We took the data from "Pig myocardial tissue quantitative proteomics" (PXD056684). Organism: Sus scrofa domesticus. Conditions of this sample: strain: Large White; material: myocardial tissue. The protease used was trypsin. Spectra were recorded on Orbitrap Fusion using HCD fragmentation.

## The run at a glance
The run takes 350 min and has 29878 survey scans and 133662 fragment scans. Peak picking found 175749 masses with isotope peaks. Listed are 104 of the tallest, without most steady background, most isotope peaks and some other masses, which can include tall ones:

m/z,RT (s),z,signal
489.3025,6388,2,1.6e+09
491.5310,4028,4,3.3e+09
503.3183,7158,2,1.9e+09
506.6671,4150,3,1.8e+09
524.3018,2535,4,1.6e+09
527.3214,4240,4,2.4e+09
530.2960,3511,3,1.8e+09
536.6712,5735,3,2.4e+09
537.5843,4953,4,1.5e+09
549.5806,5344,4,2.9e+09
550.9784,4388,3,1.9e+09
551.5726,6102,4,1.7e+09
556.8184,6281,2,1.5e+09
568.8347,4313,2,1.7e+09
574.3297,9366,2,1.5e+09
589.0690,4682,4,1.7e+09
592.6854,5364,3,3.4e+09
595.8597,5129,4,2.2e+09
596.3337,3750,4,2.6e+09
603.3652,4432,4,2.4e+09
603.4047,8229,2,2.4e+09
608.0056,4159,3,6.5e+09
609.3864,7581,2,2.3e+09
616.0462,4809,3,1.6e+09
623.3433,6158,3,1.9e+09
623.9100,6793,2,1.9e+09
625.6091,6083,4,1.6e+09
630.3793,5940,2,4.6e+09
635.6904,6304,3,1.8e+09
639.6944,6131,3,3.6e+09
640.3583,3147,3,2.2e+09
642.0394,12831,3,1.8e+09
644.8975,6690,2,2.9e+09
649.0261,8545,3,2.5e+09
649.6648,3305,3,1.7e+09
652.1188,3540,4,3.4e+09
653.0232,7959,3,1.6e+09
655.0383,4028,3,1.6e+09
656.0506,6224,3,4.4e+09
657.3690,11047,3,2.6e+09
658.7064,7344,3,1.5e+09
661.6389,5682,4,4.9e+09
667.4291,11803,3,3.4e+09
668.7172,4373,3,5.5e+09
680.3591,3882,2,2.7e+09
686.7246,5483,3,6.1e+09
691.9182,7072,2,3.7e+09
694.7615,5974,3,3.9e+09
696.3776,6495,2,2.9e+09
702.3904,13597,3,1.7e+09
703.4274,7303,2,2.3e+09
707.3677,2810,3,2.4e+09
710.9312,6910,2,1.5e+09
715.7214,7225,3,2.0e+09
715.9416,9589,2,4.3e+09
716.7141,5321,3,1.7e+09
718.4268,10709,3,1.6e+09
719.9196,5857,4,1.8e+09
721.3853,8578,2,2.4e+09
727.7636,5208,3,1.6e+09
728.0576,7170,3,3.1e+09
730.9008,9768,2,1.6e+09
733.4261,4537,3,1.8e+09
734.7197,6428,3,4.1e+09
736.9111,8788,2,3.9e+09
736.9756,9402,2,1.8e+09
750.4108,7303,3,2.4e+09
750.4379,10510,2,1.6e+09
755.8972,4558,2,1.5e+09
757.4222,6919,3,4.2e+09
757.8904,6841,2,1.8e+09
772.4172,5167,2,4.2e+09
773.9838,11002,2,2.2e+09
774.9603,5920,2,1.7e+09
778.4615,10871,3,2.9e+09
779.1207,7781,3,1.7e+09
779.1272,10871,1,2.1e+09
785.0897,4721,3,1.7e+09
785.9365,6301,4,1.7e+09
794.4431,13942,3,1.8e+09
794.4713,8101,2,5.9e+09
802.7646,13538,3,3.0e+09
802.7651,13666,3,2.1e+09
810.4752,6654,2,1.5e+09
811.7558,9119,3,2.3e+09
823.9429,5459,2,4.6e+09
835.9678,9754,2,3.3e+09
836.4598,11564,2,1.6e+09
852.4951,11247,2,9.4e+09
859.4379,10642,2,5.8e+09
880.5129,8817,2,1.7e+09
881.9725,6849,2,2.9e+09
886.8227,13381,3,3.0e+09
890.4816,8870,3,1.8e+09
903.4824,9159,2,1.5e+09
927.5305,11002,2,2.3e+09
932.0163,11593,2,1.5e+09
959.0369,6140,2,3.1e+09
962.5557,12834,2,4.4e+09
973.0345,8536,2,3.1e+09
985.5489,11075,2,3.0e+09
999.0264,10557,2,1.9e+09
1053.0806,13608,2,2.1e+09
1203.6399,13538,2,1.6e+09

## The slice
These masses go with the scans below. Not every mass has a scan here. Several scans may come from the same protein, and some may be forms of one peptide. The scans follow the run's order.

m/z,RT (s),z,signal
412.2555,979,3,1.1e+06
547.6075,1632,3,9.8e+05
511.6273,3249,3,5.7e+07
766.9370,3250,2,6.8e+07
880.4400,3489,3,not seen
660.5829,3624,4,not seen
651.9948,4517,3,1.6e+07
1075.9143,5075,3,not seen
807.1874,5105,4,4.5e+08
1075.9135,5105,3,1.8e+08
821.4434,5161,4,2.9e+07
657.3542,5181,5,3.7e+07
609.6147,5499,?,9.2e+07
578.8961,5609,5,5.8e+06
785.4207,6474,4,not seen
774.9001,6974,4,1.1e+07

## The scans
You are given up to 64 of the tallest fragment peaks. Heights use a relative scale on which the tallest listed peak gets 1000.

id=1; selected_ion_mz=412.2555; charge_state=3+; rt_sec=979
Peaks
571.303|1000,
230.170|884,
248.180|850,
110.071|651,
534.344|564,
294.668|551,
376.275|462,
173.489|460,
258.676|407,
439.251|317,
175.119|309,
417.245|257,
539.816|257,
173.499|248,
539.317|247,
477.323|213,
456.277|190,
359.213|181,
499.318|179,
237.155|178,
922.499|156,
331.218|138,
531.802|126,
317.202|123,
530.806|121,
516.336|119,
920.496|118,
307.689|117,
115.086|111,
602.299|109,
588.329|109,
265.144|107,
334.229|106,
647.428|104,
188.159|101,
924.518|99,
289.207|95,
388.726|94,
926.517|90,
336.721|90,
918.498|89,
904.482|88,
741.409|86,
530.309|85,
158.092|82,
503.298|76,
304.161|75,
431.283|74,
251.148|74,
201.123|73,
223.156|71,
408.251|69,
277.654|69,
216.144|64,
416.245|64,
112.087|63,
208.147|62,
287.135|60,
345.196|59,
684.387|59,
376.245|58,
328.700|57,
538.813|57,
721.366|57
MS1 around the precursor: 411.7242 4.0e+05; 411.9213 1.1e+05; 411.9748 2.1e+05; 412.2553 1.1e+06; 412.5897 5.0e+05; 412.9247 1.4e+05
Leading candidate: [TMT6plex]-SRDIGTK[TMT6plex]
Assignment confidence: high
Next best: -
Assigned peaks:
112.087: imm R-NH3
230.170: whole tag
237.155: b2 2+
289.207: a1
294.668: b3 2+
317.202: b1
376.275: y1
456.277: b2-NH3
477.323: y2
516.336: y3-H2O
534.344: y3
571.303: b3-NH3
588.329: b3
647.428: y4
684.387: b4-NH3
741.409: b5-NH3

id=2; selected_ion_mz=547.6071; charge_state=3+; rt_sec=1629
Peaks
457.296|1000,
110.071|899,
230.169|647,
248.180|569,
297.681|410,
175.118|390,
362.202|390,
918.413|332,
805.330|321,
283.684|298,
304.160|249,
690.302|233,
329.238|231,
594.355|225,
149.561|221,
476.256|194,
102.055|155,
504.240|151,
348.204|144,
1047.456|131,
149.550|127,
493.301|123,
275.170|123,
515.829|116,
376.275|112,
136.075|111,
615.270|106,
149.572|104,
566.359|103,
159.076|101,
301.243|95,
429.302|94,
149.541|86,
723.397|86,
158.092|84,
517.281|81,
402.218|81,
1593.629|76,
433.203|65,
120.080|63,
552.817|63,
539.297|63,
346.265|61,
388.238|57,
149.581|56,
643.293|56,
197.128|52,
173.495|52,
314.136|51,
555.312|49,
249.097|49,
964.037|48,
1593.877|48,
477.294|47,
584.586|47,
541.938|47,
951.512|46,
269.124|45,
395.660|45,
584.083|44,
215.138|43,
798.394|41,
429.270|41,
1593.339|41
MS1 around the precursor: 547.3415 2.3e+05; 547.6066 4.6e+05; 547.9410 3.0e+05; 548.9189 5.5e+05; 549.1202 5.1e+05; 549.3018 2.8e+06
Leading candidate: [TMT6plex]-VQHELDE[Carbamidomethyl]AEER
Assignment confidence: fairly high
Next best: -
Assigned peaks:
102.055: imm E
110.071: imm H
158.092: y1-NH3
175.118: y1
230.169: whole tag
297.681: b3 2+
301.243: a1
304.160: y2
329.238: b1
362.202: b4 2+
429.302: a2
433.203: y3
457.296: b2
476.256: b6 2+
504.240: y4
566.359: a3
594.355: b3
690.302: y5
723.397: b4
805.330: y6
918.413: y7
951.512: b6
1047.456: y8

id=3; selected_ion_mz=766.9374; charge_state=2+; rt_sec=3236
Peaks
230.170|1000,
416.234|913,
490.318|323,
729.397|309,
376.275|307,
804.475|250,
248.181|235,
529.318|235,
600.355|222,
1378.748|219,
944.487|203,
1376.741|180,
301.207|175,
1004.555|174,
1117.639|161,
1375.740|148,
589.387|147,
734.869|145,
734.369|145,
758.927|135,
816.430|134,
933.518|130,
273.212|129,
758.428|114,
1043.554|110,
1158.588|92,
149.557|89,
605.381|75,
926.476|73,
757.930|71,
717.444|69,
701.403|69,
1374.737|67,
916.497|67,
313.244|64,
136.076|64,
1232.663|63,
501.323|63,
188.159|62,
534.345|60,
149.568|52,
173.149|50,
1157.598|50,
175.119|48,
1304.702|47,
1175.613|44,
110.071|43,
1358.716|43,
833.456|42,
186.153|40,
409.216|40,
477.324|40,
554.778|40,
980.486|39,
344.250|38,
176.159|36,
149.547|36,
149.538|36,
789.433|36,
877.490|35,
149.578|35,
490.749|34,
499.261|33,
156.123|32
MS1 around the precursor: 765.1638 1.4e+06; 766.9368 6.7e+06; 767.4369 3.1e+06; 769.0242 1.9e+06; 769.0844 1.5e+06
Leading candidate: [TMT6plex]-ADIAESQVNK[TMT6plex]
Assignment confidence: high
Next best: -
Assigned peaks:
230.170: whole tag
273.212: a1
301.207: b1
376.275: y1
416.234: b2
490.318: y2
501.323: a3
529.318: b3
589.387: y3
600.355: b4
701.403: a5
717.444: y4
729.397: b5
757.930: precursor-H2O 2+
758.428: precursor-NH3 2+
758.927: precursor-NH3 2+ isotope
804.475: y5
816.430: b6
916.497: y6-NH3
926.476: b7-H2O
933.518: y6
944.487: b7
1004.555: y7
1043.554: b8
1117.639: y8
1157.598: b9
1232.663: y9

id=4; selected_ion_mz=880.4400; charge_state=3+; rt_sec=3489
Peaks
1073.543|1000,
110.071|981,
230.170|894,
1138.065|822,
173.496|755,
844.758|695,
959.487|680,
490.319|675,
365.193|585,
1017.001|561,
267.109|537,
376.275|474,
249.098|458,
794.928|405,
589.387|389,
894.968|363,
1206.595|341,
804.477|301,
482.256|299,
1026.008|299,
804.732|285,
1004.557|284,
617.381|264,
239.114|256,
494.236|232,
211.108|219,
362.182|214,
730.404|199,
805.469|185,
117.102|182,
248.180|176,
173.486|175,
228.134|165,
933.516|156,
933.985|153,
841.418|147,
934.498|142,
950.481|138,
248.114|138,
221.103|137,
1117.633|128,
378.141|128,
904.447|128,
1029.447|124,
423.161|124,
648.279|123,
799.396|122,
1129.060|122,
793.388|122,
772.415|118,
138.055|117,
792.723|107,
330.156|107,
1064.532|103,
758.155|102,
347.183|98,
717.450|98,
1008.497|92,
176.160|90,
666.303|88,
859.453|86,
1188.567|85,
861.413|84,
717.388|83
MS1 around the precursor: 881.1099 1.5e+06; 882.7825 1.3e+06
Compared with scan 3, this peptide measures about 1106.44 Da heavier. The peaks in common include scan 3's y1, y2, y3, y4, y5, y6, y7 and y8.
Leading candidate: VQHELDEAEERADIAESQVNK[TMT6plex]
Assignment confidence: high
Next best: -
Assigned peaks:
110.071: imm H
211.108: b2-NH3
228.134: b2
230.170: whole tag
239.114: int. HE-CO
249.098: int. HE-H2O
267.109: int. HE
347.183: b3-H2O
365.193: b3
376.275: y1
490.319: y2
494.236: b4
589.387: y3
717.450: y4
730.404: y11 2+
794.928: y12 2+
804.477: y5
804.732: y19 3+
859.453: y13 2+
894.968: y14 2+
933.516: y6
950.481: y15-H2O 2+
959.487: y15 2+
1004.557: y7
1008.497: y16-NH3 2+
1017.001: y16 2+
1064.532: y17-H2O 2+
1073.543: y17 2+
1117.633: y8
1129.060: y18-H2O 2+
1138.065: y18 2+
1206.595: y19 2+

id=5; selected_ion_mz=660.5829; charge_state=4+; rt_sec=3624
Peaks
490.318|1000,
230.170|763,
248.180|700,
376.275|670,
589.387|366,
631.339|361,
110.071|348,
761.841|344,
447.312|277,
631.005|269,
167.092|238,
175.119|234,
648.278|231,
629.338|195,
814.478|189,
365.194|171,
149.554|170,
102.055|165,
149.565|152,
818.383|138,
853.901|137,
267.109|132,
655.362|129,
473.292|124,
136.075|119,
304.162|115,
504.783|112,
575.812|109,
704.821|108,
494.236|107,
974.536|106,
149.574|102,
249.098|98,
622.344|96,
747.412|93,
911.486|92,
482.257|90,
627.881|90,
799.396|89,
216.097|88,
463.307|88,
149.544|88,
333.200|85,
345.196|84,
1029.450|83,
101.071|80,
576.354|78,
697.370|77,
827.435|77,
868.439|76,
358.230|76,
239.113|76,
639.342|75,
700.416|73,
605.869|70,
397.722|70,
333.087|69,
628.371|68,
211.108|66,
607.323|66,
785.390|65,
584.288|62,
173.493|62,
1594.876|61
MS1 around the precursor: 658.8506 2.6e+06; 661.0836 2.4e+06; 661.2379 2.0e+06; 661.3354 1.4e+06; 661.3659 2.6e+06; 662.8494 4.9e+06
Same neutral mass as scan 4, in a different charge state, but 2 min later. Shared peaks include scan 4's b3, b4, y1, y2 and y3.
Leading candidate: VQHELDEAEERADIAESQVNK[TMT6plex]
Assignment confidence: fairly high
Next best: -
Assigned peaks:
101.071: imm Q
102.055: imm E
110.071: imm H
211.108: b2-NH3
230.170: whole tag
304.162: b5 2+
365.194: b3
376.275: y1
473.292: y2-NH3
490.318: y2
494.236: b4
589.387: y3
607.323: b5
700.416: y4-NH3
761.841: b13 2+
818.383: b14 2+
853.901: b15 2+

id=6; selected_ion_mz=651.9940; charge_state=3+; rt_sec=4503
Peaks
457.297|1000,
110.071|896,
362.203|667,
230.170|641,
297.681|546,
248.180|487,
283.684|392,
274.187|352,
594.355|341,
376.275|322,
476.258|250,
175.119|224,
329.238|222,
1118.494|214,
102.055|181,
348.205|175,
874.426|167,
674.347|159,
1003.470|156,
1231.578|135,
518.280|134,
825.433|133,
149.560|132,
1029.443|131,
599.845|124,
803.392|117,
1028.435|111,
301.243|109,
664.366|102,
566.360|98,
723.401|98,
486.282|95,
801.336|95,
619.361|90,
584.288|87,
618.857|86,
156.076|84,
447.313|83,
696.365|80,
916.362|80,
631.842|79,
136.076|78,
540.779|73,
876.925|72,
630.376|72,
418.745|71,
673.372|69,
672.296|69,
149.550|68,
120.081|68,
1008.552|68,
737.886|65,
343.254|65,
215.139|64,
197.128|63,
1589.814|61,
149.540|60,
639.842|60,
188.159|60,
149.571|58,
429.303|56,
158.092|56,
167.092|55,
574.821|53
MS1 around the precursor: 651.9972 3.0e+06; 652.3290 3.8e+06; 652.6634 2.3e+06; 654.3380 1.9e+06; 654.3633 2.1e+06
Compared with scan 2, this peptide measures about 313.16 Da heavier. Recurring here: that scan's b1, b2, b3, b3 2+, b4, b4 2+ and b6 2+. Moved by the same mass: scan 2's y5 to 1003.470 (y9 here), y6 to 1118.494 (y10 here), y7 to 1231.578 (y11 here).
Leading candidate: [TMT6plex]-VQHELDEAEERADIA
Assignment confidence: high
Next best: -
Assigned peaks:
102.055: imm E
110.071: imm H
230.170: whole tag
297.681: b3 2+
301.243: a1
329.238: b1
362.203: b4 2+
418.745: b5 2+
429.303: a2
457.297: b2
476.258: b6 2+
540.779: b7 2+
566.360: a3
594.355: b3
672.296: y12-NH3 2+
674.347: y6
723.401: b4
803.392: y7
874.426: y8
1003.470: y9
1118.494: y10
1231.578: y11

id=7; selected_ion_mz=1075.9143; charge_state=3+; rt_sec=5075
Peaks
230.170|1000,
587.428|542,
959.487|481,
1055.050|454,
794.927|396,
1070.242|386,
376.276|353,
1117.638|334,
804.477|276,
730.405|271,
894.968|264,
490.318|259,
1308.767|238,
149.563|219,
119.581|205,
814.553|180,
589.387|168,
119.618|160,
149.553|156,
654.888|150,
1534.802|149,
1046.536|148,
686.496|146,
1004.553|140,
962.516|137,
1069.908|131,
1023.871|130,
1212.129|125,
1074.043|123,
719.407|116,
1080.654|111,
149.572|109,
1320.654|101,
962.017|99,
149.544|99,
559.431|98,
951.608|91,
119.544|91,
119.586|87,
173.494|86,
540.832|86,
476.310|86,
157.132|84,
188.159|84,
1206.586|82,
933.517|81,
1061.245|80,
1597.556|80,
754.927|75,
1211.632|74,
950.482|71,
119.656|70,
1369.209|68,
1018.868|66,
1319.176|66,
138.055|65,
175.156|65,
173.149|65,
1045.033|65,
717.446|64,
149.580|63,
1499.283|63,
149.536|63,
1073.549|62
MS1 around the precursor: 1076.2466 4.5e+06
Relative to scan 5, the neutral mass is about 586.42 Da heavier. Shared peaks include scan 5's y1, y2 and y3. Moved by the same mass, divided by the ion's charge: that scan's b3 to 951.608 (b4 here), b4 to 1080.654 (b5 here), b13 2+ to 1055.050 (b14 2+ here).
Leading candidate: [TMT6plex]-K[TMT6plex]VQHELDEAEERADIAESQVNK[TMT6plex]
Assignment confidence: high
Next best: -
Assigned peaks:
230.170: whole tag
376.276: y1
476.310: b4 2+
490.318: y2
540.832: b5 2+
559.431: a1
587.428: b1
589.387: y3
654.888: b7 2+
686.496: b2
717.446: y4
719.407: b8 2+
730.405: y11 2+
754.927: b9 2+
794.927: y12 2+
804.477: y5
814.553: b3
894.968: y14 2+
933.517: y6
950.482: y15-H2O 2+
951.608: b4
959.487: y15 2+
962.017: b12 2+
962.516: b12 2+ isotope
1004.553: y7
1046.536: b14-NH3 2+
1055.050: b14 2+
1069.908: precursor-H2O 3+
1070.242: precursor-NH3 3+
1073.549: y17 2+
1074.043: y17 2+ isotope
1080.654: b5
1117.638: y8
1206.586: y19 2+
1211.632: b17 2+
1212.129: b17 2+ isotope
1308.767: b7
1319.176: b19 2+

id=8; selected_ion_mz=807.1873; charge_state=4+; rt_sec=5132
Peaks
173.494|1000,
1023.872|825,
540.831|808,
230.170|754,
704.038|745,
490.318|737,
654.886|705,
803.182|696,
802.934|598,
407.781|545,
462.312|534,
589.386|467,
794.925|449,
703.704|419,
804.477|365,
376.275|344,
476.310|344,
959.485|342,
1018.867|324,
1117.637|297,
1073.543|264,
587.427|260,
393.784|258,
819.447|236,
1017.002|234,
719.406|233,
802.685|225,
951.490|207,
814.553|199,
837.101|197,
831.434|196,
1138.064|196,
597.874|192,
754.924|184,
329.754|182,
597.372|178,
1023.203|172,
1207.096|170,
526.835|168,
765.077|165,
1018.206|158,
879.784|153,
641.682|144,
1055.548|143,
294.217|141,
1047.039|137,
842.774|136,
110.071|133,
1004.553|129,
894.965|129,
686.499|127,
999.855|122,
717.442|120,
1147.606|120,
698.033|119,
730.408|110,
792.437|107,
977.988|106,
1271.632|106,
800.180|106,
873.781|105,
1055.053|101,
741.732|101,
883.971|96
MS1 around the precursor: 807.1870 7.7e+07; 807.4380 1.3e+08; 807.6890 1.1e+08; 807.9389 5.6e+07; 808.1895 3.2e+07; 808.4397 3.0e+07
Same neutral mass as scan 7, at another charge. The peaks in common include that scan's y5, y7, y8, y11 2+, y12 2+, y14 2+, y15 2+ and y17 2+.
Leading candidate: [TMT6plex]-K[TMT6plex]VQHELDEAEERADIAESQVNK[TMT6plex]
Assignment confidence: high
Next best: -
Assigned peaks:
110.071: imm H
230.170: whole tag
294.217: b1 2+
376.275: y1
407.781: b3 2+
476.310: b4 2+
490.318: y2
540.831: b5 2+
587.427: b1
589.386: y3
597.372: b6 2+
597.874: b6 2+ isotope
641.682: b12 3+
654.886: b7 2+
686.499: b2
703.704: b14 3+
704.038: b14 3+ isotope
717.442: y4
719.406: b8 2+
730.408: y11 2+
754.924: b9 2+
765.077: b16 3+
794.925: y12 2+
802.685: precursor-H2O 4+
802.934: precursor-NH3 4+
803.182: precursor-NH3 4+ isotope
804.477: y5
814.553: b3
819.447: b10 2+
837.101: b18 3+
879.784: b19 3+
883.971: b11 2+
894.965: y14 2+
959.485: y15 2+
1004.553: y7
1017.002: y16 2+
1055.053: b14 2+
1055.548: b14 2+ isotope
1073.543: y17 2+
1117.637: y8
1138.064: y18 2+

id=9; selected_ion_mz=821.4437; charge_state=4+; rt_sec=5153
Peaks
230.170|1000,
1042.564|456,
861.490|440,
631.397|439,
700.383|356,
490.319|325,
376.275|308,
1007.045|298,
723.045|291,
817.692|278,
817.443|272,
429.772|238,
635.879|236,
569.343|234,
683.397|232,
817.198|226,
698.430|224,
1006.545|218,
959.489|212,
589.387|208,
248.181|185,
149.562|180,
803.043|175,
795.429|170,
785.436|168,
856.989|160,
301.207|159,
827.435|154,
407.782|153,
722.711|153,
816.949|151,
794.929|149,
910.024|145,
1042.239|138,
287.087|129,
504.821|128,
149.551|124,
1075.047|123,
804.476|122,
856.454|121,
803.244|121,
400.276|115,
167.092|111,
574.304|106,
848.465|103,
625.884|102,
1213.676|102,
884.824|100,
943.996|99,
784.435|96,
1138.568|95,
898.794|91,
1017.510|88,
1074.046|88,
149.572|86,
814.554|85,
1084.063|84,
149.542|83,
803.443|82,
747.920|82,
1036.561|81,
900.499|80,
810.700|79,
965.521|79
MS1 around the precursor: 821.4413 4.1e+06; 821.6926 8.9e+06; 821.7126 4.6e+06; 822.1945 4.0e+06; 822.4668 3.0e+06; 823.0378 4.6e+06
Relative to scan 7, the neutral mass is about 57.02 Da heavier. Recurring here: scan 7's b3, y1, y2, y3, y5, y12 2+ and y15 2+. Moved by the same mass, divided by the ion's charge: scan 7's b4 2+ to 504.821, b5 2+ to 569.343, b7 2+ to 683.397, b8 2+ to 747.920.
Leading candidate: [TMT6plex]-K[TMT6plex]VQH[Carbamidomethyl]ELDEAEERADIAESQVNK[TMT6plex]
Assignment confidence: fairly high
Next best: -
Assigned peaks:
230.170: whole tag
376.275: y1
407.782: b3 2+
490.319: y2
504.821: b4 2+
569.343: b5 2+
589.387: y3
625.884: b6 2+
683.397: b7 2+
722.711: b14 3+
723.045: b14 3+ isotope
747.920: b8 2+
794.929: y12 2+
795.429: y12 2+ isotope
804.476: y5
814.554: b3
898.794: b19 3+
959.489: y15 2+
1075.047: b14-NH3 2+

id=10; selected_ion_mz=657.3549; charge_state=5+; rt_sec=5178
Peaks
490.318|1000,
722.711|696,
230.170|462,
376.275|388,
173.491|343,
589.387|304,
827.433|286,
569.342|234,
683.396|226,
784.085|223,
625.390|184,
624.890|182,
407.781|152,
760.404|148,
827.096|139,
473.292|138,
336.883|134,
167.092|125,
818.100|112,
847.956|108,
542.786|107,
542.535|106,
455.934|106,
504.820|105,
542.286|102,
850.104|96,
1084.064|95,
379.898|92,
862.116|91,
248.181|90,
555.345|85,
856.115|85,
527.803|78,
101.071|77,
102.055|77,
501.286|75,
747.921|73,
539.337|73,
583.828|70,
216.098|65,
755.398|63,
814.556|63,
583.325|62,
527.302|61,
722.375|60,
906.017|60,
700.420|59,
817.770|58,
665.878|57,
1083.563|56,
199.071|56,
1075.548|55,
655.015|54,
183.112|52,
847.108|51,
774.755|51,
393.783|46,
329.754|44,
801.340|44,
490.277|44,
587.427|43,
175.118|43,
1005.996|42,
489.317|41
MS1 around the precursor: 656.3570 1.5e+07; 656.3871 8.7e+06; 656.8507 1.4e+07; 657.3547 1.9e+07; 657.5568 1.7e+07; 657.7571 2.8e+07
The same neutral mass as scan 9, at another charge and at about the same time. Recurring here: that scan's b4 2+, b5 2+, b7 2+, b8 2+, b14 3+, y1, y2 and y3.
Leading candidate: [TMT6plex]-K[TMT6plex]VQH[Carbamidomethyl]ELDEAEERADIAESQVNK[TMT6plex]
Assignment confidence: fairly high
Next best: -
Assigned peaks:
101.071: imm Q
102.055: imm E
216.098: int. SQ
230.170: whole tag
336.883: b4 3+
376.275: y1
379.898: b5 3+
407.781: b3 2+
455.934: b7 3+
473.292: y2-NH3
490.318: y2
504.820: b4 2+
569.342: b5 2+
587.427: b1
589.387: y3
683.396: b7 2+
700.420: y4-NH3
722.711: b14 3+
747.921: b8 2+
760.404: b15 3+
784.085: b16 3+
814.556: b3
827.096: b17 3+
827.433: b17 3+ isotope
847.956: b10 2+
856.115: b18 3+
1083.563: b14 2+
1084.064: b14 2+ isotope

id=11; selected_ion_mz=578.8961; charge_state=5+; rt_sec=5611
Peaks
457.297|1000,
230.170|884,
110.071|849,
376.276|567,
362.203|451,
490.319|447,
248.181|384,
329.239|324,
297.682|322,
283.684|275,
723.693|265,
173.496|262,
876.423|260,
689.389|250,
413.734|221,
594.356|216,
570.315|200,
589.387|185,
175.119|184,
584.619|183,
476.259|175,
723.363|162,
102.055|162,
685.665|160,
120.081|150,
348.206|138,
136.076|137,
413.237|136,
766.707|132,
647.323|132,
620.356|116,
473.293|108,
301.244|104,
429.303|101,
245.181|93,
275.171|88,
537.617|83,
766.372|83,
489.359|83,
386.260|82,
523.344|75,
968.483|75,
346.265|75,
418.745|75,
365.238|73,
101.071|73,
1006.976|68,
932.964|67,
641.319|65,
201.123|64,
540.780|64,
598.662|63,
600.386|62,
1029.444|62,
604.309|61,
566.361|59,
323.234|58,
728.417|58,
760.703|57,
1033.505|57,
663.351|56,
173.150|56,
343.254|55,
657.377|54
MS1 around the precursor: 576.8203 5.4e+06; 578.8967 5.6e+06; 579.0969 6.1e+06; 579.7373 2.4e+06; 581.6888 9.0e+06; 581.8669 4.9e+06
Compared with scan 5, the neutral mass is about 251.14 Da heavier. Shared peaks include that scan's y1, y2 and y3.
Leading candidate: [TMT6plex]-VQHELDEAEERADIAESQVNK[TMT6plex] and a sodium ion in place of a proton (+21.982 Da), position not fixed by the fragments
Assignment confidence: fairly high
Next best: -
Assigned peaks:
101.071: imm Q
102.055: imm E
110.071: imm H
230.170: whole tag
297.682: b3 2+
301.244: a1
329.239: b1
362.203: b4 2+
376.276: y1
418.745: b5 2+
429.303: a2
457.297: b2
473.293: y2-NH3
476.259: b6 2+
490.319: y2
537.617: y12 3+
540.780: b7 2+
566.361: a3
570.315: y8 2+
584.619: b13 3+
589.387: y3
594.356: b3
604.309: y14 3+
647.323: y15 3+
663.351: y10 2+
685.665: y16 3+
723.363: y17 3+
723.693: y17 3+ isotope
766.372: y18 3+
766.707: y18 3+ isotope
876.423: b13 2+
932.964: b14 2+
968.483: b15 2+

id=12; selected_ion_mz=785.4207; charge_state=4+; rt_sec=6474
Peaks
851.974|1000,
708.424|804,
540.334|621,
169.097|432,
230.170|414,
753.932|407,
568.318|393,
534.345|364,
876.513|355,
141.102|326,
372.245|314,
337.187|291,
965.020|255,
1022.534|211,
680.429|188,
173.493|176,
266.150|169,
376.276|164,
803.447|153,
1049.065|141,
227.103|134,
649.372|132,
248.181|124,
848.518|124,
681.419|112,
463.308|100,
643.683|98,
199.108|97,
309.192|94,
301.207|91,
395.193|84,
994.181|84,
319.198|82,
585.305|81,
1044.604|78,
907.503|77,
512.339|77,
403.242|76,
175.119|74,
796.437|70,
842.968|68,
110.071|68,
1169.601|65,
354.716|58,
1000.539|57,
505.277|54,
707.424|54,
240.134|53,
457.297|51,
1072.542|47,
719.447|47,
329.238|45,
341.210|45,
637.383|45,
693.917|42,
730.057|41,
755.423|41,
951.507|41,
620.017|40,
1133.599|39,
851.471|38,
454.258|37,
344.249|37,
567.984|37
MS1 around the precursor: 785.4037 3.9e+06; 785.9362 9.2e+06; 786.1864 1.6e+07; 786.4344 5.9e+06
Leading candidate: [TMT6plex]-VQHELDEAEERADIAESQVNK[TMT6plex]LR isolated at M+1
Assignment confidence: low
Next best: -
Assigned peaks:
110.071: imm H
175.119: y1
230.170: whole tag
329.238: b1
457.297: b2
620.017: y14 3+
693.917: y10 2+
951.507: b6

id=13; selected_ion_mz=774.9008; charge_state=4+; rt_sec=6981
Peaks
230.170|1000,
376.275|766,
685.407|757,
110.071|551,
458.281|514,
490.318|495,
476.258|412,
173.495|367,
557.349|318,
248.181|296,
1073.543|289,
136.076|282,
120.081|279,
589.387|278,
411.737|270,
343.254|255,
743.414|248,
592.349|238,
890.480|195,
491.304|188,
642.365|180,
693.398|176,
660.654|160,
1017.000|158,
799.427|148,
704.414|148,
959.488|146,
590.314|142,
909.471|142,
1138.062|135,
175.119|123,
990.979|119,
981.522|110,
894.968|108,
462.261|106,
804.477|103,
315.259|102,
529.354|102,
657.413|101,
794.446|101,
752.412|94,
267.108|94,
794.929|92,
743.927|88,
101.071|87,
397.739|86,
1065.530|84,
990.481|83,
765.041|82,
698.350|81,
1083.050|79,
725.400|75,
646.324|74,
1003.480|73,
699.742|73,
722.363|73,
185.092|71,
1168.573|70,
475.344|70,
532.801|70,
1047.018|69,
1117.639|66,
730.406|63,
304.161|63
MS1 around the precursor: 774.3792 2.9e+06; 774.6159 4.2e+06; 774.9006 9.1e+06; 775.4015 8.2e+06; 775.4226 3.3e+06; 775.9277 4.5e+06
Compared with scan 8, the neutral mass is about 129.15 Da lighter. The peaks in common include scan 8's y8, y11 2+, y12 2+, y14 2+, y15 2+, y16 2+, y17 2+ and y18 2+. Moved by the same mass, divided by the ion's charge: scan 8's b1 to 458.281, b2 to 557.349, b3 to 685.407, b4 2+ to 411.737, b5 2+ to 476.258.
Leading candidate: [TMT6plex]-K[Succinyl]VQHELDEAEERADIAESQVNK[TMT6plex]
Assignment confidence: fairly high
Next best: -
Assigned peaks:
101.071: imm Q
110.071: imm H
230.170: whole tag
267.108: int. HE
376.275: y1
411.737: b4 2+
458.281: b1
476.258: b5 2+
490.318: y2
529.354: a2
532.801: b6 2+
557.349: b2
589.387: y3
590.314: b7 2+
646.324: b8-NH3 2+
657.413: a3
660.654: b14 3+
685.407: b3
698.350: b15 3+
730.406: y11 2+
765.041: b17 3+
794.929: y12 2+
804.477: y5
894.968: y14 2+
959.488: y15 2+
990.481: b14 2+
990.979: b14 2+ isotope
1017.000: y16 2+
1047.018: b15 2+
1073.543: y17 2+
1117.639: y8
1138.062: y18 2+

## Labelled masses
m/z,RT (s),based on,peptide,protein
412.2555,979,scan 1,[TMT6plex]-SRDIGTK[TMT6plex],MYH7
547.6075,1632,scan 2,[TMT6plex]-VQHELDE[Carbamidomethyl]AEER,MYH7
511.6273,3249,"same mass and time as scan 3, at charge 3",[TMT6plex]-ADIAESQVNK[TMT6plex],MYH7 (or a close relative)
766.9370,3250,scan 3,[TMT6plex]-ADIAESQVNK[TMT6plex],MYH7 (or a close relative)
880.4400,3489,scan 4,VQHELDEAEERADIAESQVNK[TMT6plex],MYH7
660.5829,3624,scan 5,VQHELDEAEERADIAESQVNK[TMT6plex],MYH7
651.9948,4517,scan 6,[TMT6plex]-VQHELDEAEERADIA,MYH7
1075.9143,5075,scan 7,[TMT6plex]-K[TMT6plex]VQHELDEAEERADIAESQVNK[TMT6plex],MYH7
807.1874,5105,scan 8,[TMT6plex]-K[TMT6plex]VQHELDEAEERADIAESQVNK[TMT6plex],MYH7
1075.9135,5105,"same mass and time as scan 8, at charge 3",[TMT6plex]-K[TMT6plex]VQHELDEAEERADIAESQVNK[TMT6plex],MYH7
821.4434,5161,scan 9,[TMT6plex]-K[TMT6plex]VQH[Carbamidomethyl]ELDEAEERADIAESQVNK[TMT6plex],MYH7
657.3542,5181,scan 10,[TMT6plex]-K[TMT6plex]VQH[Carbamidomethyl]ELDEAEERADIAESQVNK[TMT6plex],MYH7
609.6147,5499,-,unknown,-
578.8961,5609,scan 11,[TMT6plex]-VQHELDEAEERADIAESQVNK[TMT6plex] with a sodium ion in place of a proton (+21.982 Da); the site is not settled,MYH7
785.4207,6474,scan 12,[TMT6plex]-VQHELDEAEERADIAESQVNK[TMT6plex]LR isolated at M+1 (uncertain),"MYH7, if the peptide is right"
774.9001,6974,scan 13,[TMT6plex]-K[Succinyl]VQHELDEAEERADIAESQVNK[TMT6plex],MYH7

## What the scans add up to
- Scans 1, 2, 3, 4, 5, 6, 7, 8, 9, 10, 11 and 13: 6 peptides of Myosin-7 (MYH7, P79293). These scans cover residues 1898-1919 and 1924-1930 of its 1935 residues. 1 of the peptides could also come from a close relative. Scan 12 may belong here too.